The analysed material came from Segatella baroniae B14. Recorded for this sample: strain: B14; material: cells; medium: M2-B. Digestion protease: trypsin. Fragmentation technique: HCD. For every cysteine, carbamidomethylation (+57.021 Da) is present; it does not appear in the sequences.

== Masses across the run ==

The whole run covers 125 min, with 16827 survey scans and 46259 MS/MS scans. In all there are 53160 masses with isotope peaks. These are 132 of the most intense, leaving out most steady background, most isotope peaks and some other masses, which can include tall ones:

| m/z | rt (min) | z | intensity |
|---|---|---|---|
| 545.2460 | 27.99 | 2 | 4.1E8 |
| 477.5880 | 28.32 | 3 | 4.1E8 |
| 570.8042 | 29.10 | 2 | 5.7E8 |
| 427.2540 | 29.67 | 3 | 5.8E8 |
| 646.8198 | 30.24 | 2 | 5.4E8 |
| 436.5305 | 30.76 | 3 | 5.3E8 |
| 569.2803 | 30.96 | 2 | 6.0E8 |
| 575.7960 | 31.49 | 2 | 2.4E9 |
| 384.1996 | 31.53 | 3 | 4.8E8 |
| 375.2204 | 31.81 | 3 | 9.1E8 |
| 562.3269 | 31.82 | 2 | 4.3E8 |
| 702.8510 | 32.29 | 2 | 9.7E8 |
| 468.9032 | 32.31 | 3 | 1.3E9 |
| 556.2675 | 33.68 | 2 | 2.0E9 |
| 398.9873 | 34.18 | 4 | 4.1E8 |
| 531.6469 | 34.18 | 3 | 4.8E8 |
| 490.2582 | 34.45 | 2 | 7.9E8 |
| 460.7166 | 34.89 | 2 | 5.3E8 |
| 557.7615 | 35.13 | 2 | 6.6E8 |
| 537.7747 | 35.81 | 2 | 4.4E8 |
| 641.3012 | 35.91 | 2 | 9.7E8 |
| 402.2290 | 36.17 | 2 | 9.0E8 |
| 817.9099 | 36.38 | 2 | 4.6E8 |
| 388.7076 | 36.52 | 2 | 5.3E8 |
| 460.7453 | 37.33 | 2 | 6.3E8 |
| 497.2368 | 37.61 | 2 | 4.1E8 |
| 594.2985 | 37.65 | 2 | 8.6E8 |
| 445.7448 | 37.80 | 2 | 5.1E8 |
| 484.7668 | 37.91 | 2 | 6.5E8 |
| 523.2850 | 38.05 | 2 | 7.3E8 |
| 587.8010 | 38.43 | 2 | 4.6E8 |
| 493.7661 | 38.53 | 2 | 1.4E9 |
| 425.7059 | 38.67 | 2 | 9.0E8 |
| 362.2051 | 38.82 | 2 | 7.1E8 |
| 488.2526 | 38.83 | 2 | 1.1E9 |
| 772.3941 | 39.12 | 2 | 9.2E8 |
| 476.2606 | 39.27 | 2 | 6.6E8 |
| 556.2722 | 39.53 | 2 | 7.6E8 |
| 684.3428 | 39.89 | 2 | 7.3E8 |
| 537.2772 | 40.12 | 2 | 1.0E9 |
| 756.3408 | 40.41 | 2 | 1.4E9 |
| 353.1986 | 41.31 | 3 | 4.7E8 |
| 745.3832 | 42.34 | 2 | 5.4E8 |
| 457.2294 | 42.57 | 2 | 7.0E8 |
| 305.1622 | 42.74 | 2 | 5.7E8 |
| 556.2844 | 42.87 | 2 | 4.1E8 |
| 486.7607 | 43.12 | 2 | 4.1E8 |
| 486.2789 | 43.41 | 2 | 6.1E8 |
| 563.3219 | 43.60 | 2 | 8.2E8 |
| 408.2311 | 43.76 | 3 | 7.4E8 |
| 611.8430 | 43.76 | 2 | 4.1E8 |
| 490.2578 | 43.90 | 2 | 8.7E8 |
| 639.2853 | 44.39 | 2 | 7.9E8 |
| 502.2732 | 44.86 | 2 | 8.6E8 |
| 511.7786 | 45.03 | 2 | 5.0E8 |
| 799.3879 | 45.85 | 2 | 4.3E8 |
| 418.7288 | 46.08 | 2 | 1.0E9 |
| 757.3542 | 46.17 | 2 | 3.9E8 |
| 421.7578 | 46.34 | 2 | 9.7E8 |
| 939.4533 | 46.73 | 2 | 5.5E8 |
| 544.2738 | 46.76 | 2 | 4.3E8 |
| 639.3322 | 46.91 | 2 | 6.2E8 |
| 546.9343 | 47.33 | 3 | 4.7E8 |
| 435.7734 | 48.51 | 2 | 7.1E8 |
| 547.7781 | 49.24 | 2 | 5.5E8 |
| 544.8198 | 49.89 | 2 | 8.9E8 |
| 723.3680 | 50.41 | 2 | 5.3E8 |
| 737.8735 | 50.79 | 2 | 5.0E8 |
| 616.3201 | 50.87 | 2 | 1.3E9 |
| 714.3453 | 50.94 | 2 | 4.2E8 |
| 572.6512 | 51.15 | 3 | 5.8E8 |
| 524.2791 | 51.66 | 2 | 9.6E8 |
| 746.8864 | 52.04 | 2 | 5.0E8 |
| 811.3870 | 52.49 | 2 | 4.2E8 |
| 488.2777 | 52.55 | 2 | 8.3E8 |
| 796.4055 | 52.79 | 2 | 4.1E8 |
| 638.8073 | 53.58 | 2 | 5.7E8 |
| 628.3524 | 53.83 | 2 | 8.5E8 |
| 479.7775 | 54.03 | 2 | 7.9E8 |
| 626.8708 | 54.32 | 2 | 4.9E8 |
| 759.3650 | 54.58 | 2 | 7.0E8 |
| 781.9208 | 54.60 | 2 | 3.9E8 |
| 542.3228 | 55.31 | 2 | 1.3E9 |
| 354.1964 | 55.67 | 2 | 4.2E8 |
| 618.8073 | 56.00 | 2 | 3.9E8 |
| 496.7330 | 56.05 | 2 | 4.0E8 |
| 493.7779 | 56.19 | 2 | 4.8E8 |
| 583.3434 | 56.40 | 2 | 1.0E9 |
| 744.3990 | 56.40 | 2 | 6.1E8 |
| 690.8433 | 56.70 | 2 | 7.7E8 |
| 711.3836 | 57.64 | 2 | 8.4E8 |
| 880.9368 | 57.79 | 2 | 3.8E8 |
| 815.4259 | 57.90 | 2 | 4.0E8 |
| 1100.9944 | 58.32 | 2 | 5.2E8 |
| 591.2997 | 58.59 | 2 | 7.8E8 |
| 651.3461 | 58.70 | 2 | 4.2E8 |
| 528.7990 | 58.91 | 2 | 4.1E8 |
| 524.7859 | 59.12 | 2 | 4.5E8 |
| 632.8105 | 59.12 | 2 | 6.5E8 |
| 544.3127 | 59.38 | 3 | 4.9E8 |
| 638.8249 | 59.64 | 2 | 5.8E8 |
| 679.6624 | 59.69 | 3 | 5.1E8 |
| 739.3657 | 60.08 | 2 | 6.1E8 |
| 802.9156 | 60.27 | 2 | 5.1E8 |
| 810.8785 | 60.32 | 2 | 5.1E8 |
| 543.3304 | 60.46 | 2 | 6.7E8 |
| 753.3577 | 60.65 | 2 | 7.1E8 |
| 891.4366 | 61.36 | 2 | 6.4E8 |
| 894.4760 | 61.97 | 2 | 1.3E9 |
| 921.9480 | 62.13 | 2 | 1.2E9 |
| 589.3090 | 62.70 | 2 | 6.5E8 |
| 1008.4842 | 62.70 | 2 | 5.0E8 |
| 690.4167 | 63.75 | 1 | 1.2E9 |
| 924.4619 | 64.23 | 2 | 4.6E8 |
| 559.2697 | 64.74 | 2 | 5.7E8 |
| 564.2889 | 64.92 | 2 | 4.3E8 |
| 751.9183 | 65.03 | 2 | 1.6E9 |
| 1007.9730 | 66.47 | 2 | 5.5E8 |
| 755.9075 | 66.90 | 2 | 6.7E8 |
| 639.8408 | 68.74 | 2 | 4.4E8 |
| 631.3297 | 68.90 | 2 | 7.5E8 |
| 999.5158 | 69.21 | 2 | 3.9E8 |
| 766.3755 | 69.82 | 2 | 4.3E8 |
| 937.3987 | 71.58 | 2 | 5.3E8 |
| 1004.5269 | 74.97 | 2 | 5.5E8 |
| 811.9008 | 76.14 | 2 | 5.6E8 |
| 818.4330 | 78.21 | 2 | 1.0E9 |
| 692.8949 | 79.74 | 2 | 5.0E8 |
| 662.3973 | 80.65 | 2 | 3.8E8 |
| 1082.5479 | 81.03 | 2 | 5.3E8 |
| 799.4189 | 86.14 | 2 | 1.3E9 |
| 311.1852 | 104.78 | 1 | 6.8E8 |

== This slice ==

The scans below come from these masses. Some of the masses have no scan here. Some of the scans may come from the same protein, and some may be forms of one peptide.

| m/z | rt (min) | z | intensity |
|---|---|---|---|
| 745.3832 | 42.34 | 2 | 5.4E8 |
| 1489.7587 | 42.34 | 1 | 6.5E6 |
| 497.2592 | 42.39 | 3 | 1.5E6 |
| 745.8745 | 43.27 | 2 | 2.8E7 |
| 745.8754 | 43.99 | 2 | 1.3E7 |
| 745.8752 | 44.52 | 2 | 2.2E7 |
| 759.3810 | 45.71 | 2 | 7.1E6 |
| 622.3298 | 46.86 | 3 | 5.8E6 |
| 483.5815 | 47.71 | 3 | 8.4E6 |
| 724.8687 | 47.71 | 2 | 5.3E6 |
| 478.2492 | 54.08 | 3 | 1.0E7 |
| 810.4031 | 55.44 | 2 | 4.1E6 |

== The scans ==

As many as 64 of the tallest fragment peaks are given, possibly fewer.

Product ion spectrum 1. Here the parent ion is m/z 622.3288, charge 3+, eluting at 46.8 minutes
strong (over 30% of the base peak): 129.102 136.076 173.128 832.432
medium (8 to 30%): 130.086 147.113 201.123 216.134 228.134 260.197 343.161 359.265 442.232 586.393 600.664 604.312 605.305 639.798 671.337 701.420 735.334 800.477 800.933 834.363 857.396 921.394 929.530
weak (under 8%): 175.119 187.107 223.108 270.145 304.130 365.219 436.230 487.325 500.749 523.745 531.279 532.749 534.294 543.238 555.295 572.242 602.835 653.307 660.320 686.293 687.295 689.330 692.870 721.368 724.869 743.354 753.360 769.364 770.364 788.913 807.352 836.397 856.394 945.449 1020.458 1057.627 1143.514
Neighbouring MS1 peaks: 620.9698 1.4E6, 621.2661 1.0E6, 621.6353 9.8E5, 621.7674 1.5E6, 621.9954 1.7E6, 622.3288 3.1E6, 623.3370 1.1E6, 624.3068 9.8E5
Interpretation: SLSKDEM(+15.99)KEVDVQVLK at M+1 (confident, 99%)
From: OmpA family protein (PBR_0350, D8DY01, Segatella baroniae)
Peak assignments:
  129.10 y1-H2O
  130.09 y1-NH3
  147.11 y1
  173.13 a2
  201.12 b2
  216.13 int(SK)
  228.13 int(VQ)
  260.20 y2
  270.15 b3-H2O
  343.16 int(DVQ)
  359.27 y3
  442.23 int(VDVQ)
  487.33 y4
  523.75 b9-H2O^2+
  531.28 b5
  532.75 b9^2+
  586.39 y5
  600.66 p-CH4SO^3+
  602.84 y10^2+
  639.80 b11^2+
  660.32 b6
  689.33 b12^2+
  692.87 y12-CH4SO^2+
  701.42 y6
  724.87 y12^2+
  743.35 b7-CH4SO
  753.36 b13^2+
  788.91 y13^2+
  807.35 b7
  832.43 y14^2+
  929.53 y8
  1057.63 y9

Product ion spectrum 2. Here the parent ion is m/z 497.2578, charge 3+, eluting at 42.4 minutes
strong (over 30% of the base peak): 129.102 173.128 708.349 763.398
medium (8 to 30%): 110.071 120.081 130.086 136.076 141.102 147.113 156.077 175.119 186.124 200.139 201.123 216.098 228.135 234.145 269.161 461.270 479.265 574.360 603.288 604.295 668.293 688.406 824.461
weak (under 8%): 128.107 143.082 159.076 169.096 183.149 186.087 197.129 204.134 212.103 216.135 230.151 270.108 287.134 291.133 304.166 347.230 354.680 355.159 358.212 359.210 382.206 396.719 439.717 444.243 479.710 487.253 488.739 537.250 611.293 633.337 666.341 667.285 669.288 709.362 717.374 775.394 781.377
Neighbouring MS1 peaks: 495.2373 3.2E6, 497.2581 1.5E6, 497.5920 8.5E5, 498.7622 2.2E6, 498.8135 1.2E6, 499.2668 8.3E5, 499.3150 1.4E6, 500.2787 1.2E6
Interpretation: SLTNANSNNINISK (confident, 99%)
From: OmpA family protein (PBR_0350, D8DY01, Segatella baroniae)
Peak assignments:
  129.10 y1-H2O
  130.09 y1-NH3
  147.11 y1
  173.13 a2
  201.12 b2
  216.14 y2-H2O
  234.15 y2
  287.13 int(TNA)
  347.23 y3
  444.24 y4-NH3
  461.27 y4
  487.25 b5
  574.36 y5
  688.41 y6

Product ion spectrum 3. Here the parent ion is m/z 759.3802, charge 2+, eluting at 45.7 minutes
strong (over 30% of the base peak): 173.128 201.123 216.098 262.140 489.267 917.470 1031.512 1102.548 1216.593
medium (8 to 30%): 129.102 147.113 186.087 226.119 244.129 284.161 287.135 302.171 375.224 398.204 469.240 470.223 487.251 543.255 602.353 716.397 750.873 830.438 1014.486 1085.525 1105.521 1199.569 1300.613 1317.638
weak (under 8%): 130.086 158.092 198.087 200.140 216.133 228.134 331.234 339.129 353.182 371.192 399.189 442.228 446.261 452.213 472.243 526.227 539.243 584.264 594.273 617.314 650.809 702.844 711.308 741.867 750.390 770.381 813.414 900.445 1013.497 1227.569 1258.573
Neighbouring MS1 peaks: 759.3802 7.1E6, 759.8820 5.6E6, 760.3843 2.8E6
Against scan 2, this peptide measures about 27.99 Da heavier. The peaks in common include scan 2's b2, b5 and y1. Moved by the same mass: that scan's y2 to 262.14, y3 to 375.22, y4 to 489.27, y5 to 602.35, y6 to 716.40.
Interpretation: SLTNANSNNINIS(+27.99)K (probable, 90%)
From: OmpA family protein (PBR_0350, D8DY01, Segatella baroniae)
Peak assignments:
  129.10 y1-H2O
  130.09 y1-NH3
  147.11 y1
  158.09 int(NA-CO)
  173.13 a2
  186.09 int(NA)
  198.09 int(TN-H2O)
  200.14 int(NI-CO)
  201.12 b2
  216.10 int(TN)
  228.13 int(NI)
  244.13 y2-H2O
  262.14 y2
  284.16 b3-H2O
  287.14 int(TNA)
  302.17 b3
  375.22 y3
  398.20 b4-H2O
  399.19 b4-NH3
  469.24 b5-H2O
  470.22 b5-NH3
  472.24 y4-NH3
  487.25 b5
  489.27 y4
  584.26 b6-NH3
  602.35 y5
  650.81 y12-NH3^2+
  716.40 y6
  750.87 p-NH3^2+
  813.41 y7-NH3
  830.44 y7
  900.45 y8-NH3
  917.47 y8
  1013.50 y9-H2O
  1014.49 y9-NH3
  1031.51 y9
  1085.53 y10-NH3
  1102.55 y10
  1199.57 y11-NH3
  1216.59 y11
  1300.61 y12-NH3
  1317.64 y12

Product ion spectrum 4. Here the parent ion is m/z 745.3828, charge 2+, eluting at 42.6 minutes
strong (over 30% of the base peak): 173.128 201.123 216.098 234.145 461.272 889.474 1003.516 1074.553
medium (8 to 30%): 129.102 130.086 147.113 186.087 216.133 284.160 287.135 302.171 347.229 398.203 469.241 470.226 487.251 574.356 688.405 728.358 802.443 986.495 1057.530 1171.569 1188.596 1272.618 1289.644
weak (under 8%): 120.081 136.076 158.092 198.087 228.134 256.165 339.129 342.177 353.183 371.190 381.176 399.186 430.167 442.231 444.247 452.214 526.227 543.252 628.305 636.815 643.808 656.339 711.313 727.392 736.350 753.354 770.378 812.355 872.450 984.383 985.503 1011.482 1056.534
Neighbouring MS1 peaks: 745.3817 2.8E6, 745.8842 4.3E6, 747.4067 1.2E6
The same neutral mass as scan 2, in a different charge state and at about the same time. The peaks in common include that scan's b2, b5, y1, y2, y3, y4, y5 and y6.
Interpretation: SLTNANSNNINISK (confident, 99%)
From: OmpA family protein (PBR_0350, D8DY01, Segatella baroniae)
Peak assignments:
  129.10 y1-H2O
  130.09 y1-NH3
  147.11 y1
  158.09 int(NA-CO)
  173.13 a2
  186.09 int(NA)
  198.09 int(TN-H2O)
  201.12 b2
  216.10 int(TN)
  216.13 y2-H2O
  228.13 int(NI)
  234.15 y2
  284.16 b3-H2O
  287.14 int(TNA)
  302.17 b3
  342.18 int(NNI)
  347.23 y3
  398.20 b4-H2O
  399.19 b4-NH3
  430.17 int(NSNN)
  444.25 y4-NH3
  461.27 y4
  469.24 b5-H2O
  470.23 b5-NH3
  487.25 b5
  574.36 y5
  636.82 y12-NH3^2+
  688.41 y6
  802.44 y7
  872.45 y8-NH3
  889.47 y8
  985.50 y9-H2O
  986.50 y9-NH3
  1003.52 y9
  1011.48 b10-H2O
  1056.53 y10-H2O
  1057.53 y10-NH3
  1074.55 y10
  1171.57 y11-NH3
  1188.60 y11
  1272.62 y12-NH3
  1289.64 y12

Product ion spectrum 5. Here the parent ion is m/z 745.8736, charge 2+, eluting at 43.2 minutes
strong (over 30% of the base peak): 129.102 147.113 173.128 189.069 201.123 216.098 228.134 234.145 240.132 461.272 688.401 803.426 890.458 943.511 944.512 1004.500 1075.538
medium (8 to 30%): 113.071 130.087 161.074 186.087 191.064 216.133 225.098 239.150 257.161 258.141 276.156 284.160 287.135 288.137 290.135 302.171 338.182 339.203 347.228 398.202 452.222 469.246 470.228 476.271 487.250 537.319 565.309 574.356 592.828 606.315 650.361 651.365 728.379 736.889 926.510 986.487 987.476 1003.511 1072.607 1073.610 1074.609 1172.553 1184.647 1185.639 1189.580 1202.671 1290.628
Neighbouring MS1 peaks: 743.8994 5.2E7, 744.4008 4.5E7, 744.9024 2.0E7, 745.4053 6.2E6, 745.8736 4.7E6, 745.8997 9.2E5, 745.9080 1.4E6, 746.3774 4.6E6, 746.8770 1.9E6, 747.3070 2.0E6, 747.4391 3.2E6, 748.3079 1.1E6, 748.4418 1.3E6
Against scan 2, the neutral mass is about 0.98 Da heavier. Shared peaks include scan 2's b2, b5, y1, y2, y3, y4, y5 and y6.
Interpretation: SLTNANSN(+0.98)NINISK (probable, 95%); or SLTNANSNN(+0.98)INISK (unlikely, 5%)
From: OmpA family protein (PBR_0350, D8DY01, Segatella baroniae)
Peak assignments, assuming the first:
  129.10 y1-H2O
  130.09 y1-NH3
  147.11 y1
  173.13 a2
  186.09 int(NA)
  201.12 b2
  216.10 int(TN)
  216.13 y2-H2O
  228.13 int(NI)
  234.15 y2
  284.16 b3-H2O
  287.14 int(TNA)
  302.17 b3
  347.23 y3
  398.20 b4-H2O
  461.27 y4
  470.23 b5-NH3
  487.25 b5
  574.36 y5
  688.40 y6
  803.43 y7
  890.46 y8
  986.49 y9-H2O
  987.48 y9-NH3
  1004.50 y9
  1075.54 y10
  1172.55 y11-NH3
  1189.58 y11
  1290.63 y12

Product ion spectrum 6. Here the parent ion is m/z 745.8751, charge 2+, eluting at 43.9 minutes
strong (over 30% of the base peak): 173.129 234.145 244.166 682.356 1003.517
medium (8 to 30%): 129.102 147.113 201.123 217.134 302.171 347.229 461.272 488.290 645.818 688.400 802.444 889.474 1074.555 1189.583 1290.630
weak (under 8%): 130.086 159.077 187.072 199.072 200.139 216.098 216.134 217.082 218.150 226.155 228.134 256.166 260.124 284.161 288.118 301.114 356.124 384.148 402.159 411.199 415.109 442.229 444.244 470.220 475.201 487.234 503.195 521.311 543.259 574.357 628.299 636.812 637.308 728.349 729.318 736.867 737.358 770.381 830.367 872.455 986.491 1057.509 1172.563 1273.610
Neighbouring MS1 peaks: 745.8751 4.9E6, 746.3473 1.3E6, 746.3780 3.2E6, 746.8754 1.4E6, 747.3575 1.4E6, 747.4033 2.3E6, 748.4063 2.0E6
Same precursor as scan 5. A modification may sit on another residue here, which would move the fragments between the two sites. Recurring here: scan 5's y1, y2, y3, y4, y5, y6, y11 and y12.
Interpretation: SLTN(+0.98)ANSNNINISK (confident, 99%)
From: OmpA family protein (PBR_0350, D8DY01, Segatella baroniae)
Peak assignments:
  129.10 y1-H2O
  130.09 y1-NH3
  147.11 y1
  159.08 int(N(+0.98)A-CO)
  173.13 a2
  187.07 int(N(+0.98)A)
  199.07 int(TN(+0.98)-H2O)
  200.14 int(NI-CO)
  201.12 b2
  216.13 y2-H2O
  217.08 int(TN(+0.98))
  228.13 int(NI)
  234.15 y2
  284.16 b3-H2O
  288.12 int(TN(+0.98)A)
  301.11 int(N(+0.98)AN)
  302.17 b3
  347.23 y3
  402.16 int(TN(+0.98)AN)
  444.24 y4-NH3
  461.27 y4
  470.22 b5-H2O
  574.36 y5
  636.81 y12-H2O^2+
  637.31 y12-NH3^2+
  645.82 y12^2+
  688.40 y6
  736.87 p-H2O^2+
  737.36 p-NH3^2+
  802.44 y7
  872.46 y8-NH3
  889.47 y8
  986.49 y9-NH3
  1003.52 y9
  1074.56 y10
  1172.56 y11-NH3
  1189.58 y11
  1273.61 y12-NH3
  1290.63 y12

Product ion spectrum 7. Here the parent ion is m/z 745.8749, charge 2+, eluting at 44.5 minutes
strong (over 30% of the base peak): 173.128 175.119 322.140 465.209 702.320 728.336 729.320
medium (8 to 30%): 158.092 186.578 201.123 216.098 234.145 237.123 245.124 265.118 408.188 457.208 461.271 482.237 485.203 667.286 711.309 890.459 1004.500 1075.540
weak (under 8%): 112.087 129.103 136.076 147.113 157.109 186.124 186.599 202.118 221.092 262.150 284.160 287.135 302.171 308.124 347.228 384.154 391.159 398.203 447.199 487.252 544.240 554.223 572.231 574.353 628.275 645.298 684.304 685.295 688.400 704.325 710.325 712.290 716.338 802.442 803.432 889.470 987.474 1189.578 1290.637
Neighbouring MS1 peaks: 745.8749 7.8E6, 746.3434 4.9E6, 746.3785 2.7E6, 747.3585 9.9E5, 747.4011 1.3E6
Same precursor as scan 6. A modification may sit on another residue here, which would move the fragments between the two sites. The peaks in common include that scan's y1, y2, y3, y4, y5, y6, y11 and y12.
Interpretation: SLTNANSN(+0.98)NINISK (likely, 80%); or SLTNAN(+0.98)SNNINISK (unlikely, 15%)
From: OmpA family protein (PBR_0350, D8DY01, Segatella baroniae)
Peak assignments, assuming the first:
  129.10 y1-H2O
  147.11 y1
  173.13 a2
  201.12 b2
  234.15 y2
  284.16 b3-H2O
  287.14 int(TNA)
  302.17 b3
  347.23 y3
  398.20 b4-H2O
  457.21 int(N(+0.98)NIN)
  461.27 y4
  487.25 b5
  574.35 y5
  688.40 y6
  803.43 y7
  890.46 y8
  987.47 y9-NH3
  1004.50 y9
  1075.54 y10
  1189.58 y11
  1290.64 y12

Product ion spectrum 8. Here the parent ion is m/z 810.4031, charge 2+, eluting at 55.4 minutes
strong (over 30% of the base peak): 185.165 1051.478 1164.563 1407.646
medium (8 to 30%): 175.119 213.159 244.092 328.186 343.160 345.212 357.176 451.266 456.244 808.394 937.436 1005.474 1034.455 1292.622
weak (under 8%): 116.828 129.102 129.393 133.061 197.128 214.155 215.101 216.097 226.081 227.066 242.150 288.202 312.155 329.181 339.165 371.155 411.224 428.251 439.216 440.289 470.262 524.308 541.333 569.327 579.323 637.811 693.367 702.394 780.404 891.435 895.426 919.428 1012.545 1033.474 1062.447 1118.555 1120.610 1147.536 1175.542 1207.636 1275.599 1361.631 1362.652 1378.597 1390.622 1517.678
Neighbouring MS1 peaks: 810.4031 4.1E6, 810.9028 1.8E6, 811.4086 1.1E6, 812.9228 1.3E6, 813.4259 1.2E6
Interpretation: LVDQINES(+27.99)NQYIR (probable, 90%)
From: OmpA family protein (PBR_0350, D8DY01, Segatella baroniae)
Peak assignments:
  175.12 y1
  185.17 a2
  213.16 b2
  214.16 int(QI-CO)
  215.10 int(VD)
  216.10 int(DQ-CO)
  242.15 int(QI)
  244.09 int(DQ)
  288.20 y2
  328.19 b3
  343.16 int(VDQ)
  357.18 int(DQI)
  428.25 a4
  439.22 b4-NH3
  451.27 y3
  456.24 b4
  541.33 a5
  569.33 b5
  579.32 y4
  637.81 y10-H2O^2+
  693.37 y5
  808.39 y6
  919.43 y7-H2O
  937.44 y7
  1033.47 y8-H2O
  1034.46 y8-NH3
  1051.48 y8
  1147.54 y9-NH3
  1164.56 y9
  1275.60 y10-NH3
  1292.62 y10
  1390.62 y11-NH3
  1407.65 y11

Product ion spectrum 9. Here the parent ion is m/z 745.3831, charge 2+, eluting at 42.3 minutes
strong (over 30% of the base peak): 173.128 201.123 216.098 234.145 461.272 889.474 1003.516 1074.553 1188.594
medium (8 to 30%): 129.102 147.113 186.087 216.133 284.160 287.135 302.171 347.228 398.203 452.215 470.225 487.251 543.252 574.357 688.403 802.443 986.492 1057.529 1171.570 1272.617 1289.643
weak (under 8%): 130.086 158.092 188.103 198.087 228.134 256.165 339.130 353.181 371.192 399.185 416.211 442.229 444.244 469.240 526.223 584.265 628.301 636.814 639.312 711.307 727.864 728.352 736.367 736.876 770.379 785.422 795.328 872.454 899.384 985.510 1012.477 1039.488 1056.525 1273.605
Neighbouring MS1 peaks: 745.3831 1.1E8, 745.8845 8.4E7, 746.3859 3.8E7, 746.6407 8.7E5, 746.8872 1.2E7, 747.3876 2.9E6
Same neutral mass as scan 2, in a different charge state and at about the same time. The peaks in common include scan 2's b2, b5, y1, y2, y3, y4, y5 and y6.
Interpretation: SLTNANSNNINISK (confident, 99%)
From: OmpA family protein (PBR_0350, D8DY01, Segatella baroniae)
Peak assignments:
  129.10 y1-H2O
  130.09 y1-NH3
  147.11 y1
  158.09 int(NA-CO)
  173.13 a2
  186.09 int(NA)
  188.10 int(TN-CO)
  198.09 int(TN-H2O)
  201.12 b2
  216.10 int(TN)
  216.13 y2-H2O
  228.13 int(NI)
  234.15 y2
  284.16 b3-H2O
  287.14 int(TNA)
  302.17 b3
  347.23 y3
  398.20 b4-H2O
  399.19 b4-NH3
  416.21 b4
  444.24 y4-NH3
  461.27 y4
  469.24 b5-H2O
  470.23 b5-NH3
  487.25 b5
  574.36 y5
  584.27 b6-NH3
  636.81 y12-NH3^2+
  688.40 y6
  736.88 p-NH3^2+
  785.42 y7-NH3
  802.44 y7
  872.45 y8-NH3
  889.47 y8
  899.38 b9-NH3
  985.51 y9-H2O
  986.49 y9-NH3
  1003.52 y9
  1012.48 b10-NH3
  1057.53 y10-NH3
  1074.55 y10
  1171.57 y11-NH3
  1188.59 y11
  1272.62 y12-NH3
  1289.64 y12

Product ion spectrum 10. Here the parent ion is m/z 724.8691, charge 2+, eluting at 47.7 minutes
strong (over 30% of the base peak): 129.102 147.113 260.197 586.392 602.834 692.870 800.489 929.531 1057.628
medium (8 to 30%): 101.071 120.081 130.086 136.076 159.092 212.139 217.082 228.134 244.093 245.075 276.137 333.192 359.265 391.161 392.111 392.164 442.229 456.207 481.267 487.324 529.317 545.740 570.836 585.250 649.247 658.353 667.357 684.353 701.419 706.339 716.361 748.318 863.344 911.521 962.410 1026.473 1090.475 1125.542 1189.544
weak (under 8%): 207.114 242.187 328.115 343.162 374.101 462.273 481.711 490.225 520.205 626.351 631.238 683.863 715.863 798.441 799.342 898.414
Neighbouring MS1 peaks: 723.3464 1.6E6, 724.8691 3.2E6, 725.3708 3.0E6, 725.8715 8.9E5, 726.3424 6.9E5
Interpretation: DEM(+15.99)KEVDVQVLK (confident, 99%)
From: OmpA family protein (PBR_0350, D8DY01, Segatella baroniae)
Peak assignments:
  101.07 immonium Q
  129.10 y1-H2O
  130.09 y1-NH3
  147.11 y1
  217.08 a2
  228.13 int(VQ)
  242.19 y2-H2O
  245.08 b2
  260.20 y2
  276.14 int(M(+15.99)K)
  328.12 b3-CH4SO
  343.16 int(DVQ)
  359.27 y3
  374.10 b3-H2O
  392.11 b3
  442.23 int(VDVQ)
  456.21 b4-CH4SO
  481.71 b8^2+
  487.32 y4
  520.21 b4
  529.32 y9^2+
  545.74 b9^2+
  570.84 y10-CH4SO^2+
  585.25 b5-CH4SO
  586.39 y5
  602.83 y10^2+
  631.24 b5-H2O
  649.25 b5
  658.35 y11-H2O^2+
  667.36 y11^2+
  692.87 p-CH4SO^2+
  701.42 y6
  715.86 p-H2O^2+
  716.36 p-NH3^2+
  748.32 b6
  799.34 b7-CH4SO
  800.49 y7
  863.34 b7
  898.41 b8-CH4SO
  911.52 y8-H2O
  929.53 y8
  962.41 b8
  1026.47 b9-CH4SO
  1057.63 y9
  1090.48 b9
  1125.54 b10-CH4SO
  1189.54 b10

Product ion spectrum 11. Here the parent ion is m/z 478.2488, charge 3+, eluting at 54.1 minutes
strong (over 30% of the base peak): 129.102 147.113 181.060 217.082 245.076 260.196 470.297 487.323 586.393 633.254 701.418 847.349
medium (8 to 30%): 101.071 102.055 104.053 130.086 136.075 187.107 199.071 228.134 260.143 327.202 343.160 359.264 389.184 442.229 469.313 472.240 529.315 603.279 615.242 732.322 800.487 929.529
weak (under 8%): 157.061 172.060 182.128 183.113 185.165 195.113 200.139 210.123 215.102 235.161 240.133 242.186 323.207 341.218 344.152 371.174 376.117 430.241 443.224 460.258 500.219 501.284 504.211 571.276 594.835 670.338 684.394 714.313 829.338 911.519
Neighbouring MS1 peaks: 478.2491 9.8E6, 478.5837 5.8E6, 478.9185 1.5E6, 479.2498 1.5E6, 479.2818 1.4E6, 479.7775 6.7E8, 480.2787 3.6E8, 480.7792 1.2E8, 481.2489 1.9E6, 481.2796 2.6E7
Compared with scan 10, the neutral mass is about 16.00 Da lighter. The peaks in common include scan 10's y2, y3, y4, y5, y6, y7, y8 and y9^2+. Moved by the same mass: scan 10's b3 to 376.12, b4 to 504.21, b5 to 633.25, b6 to 732.32, b7 to 847.35.
Interpretation: DEMKEVDVQVLK (confident, 99%)
From: OmpA family protein (PBR_0350, D8DY01, Segatella baroniae)
Peak assignments:
  101.07 immonium Q
  102.06 immonium E
  104.05 immonium M
  129.10 y1-H2O
  130.09 y1-NH3
  147.11 y1
  187.11 int(VD-CO)
  200.14 int(VQ-CO)
  215.10 int(VD)
  217.08 a2
  228.13 int(VQ)
  242.19 y2-H2O
  245.08 b2
  260.14 int(MK)
  260.20 y2
  327.20 int(VQV)
  341.22 int(QVL)
  343.16 int(DVQ)
  359.26 y3
  371.17 int(EMK-H2O)
  376.12 b3
  389.18 int(EMK)
  442.23 int(VDVQ)
  469.31 y4-H2O
  470.30 y4-NH3
  472.24 int(KEVD)
  487.32 y4
  504.21 b4
  529.32 y9^2+
  586.39 y5
  594.84 y10^2+
  615.24 b5-H2O
  633.25 b5
  684.39 y6-NH3
  701.42 y6
  714.31 b6-H2O
  732.32 b6
  800.49 y7
  829.34 b7-H2O
  847.35 b7
  911.52 y8-H2O
  929.53 y8

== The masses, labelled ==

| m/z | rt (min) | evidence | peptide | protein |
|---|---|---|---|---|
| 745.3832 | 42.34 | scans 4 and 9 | SLTNANSNNINISK | OmpA family protein (D8DY01) |
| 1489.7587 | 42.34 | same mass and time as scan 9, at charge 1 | SLTNANSNNINISK | OmpA family protein (D8DY01) |
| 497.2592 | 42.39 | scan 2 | SLTNANSNNINISK | OmpA family protein (D8DY01) |
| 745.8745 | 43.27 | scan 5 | SLTNANSN(+0.98)NINISK (site uncertain) | OmpA family protein (D8DY01) |
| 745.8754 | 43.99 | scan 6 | SLTN(+0.98)ANSNNINISK | OmpA family protein (D8DY01) |
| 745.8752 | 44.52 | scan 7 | SLTNANSN(+0.98)NINISK (site uncertain) | OmpA family protein (D8DY01) |
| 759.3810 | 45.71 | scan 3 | SLTNANSNNINIS(+27.99)K | OmpA family protein (D8DY01) |
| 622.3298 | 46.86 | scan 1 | SLSKDEM(+15.99)KEVDVQVLK at M+1 | OmpA family protein (D8DY01) |
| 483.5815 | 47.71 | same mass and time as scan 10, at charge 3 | DEM(+15.99)KEVDVQVLK | OmpA family protein (D8DY01) |
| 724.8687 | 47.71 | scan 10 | DEM(+15.99)KEVDVQVLK | OmpA family protein (D8DY01) |
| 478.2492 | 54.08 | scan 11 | DEMKEVDVQVLK | OmpA family protein (D8DY01) |
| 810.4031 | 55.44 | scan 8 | LVDQINES(+27.99)NQYIR | OmpA family protein (D8DY01) |

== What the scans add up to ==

- Scans 1, 2, 3, 4, 5, 6, 7, 8, 9, 10 and 11: 4 peptides of OmpA family protein (PBR_0350, D8DY01, Segatella baroniae). These scans cover residues 79-105 and 128-143 of its 286 residues.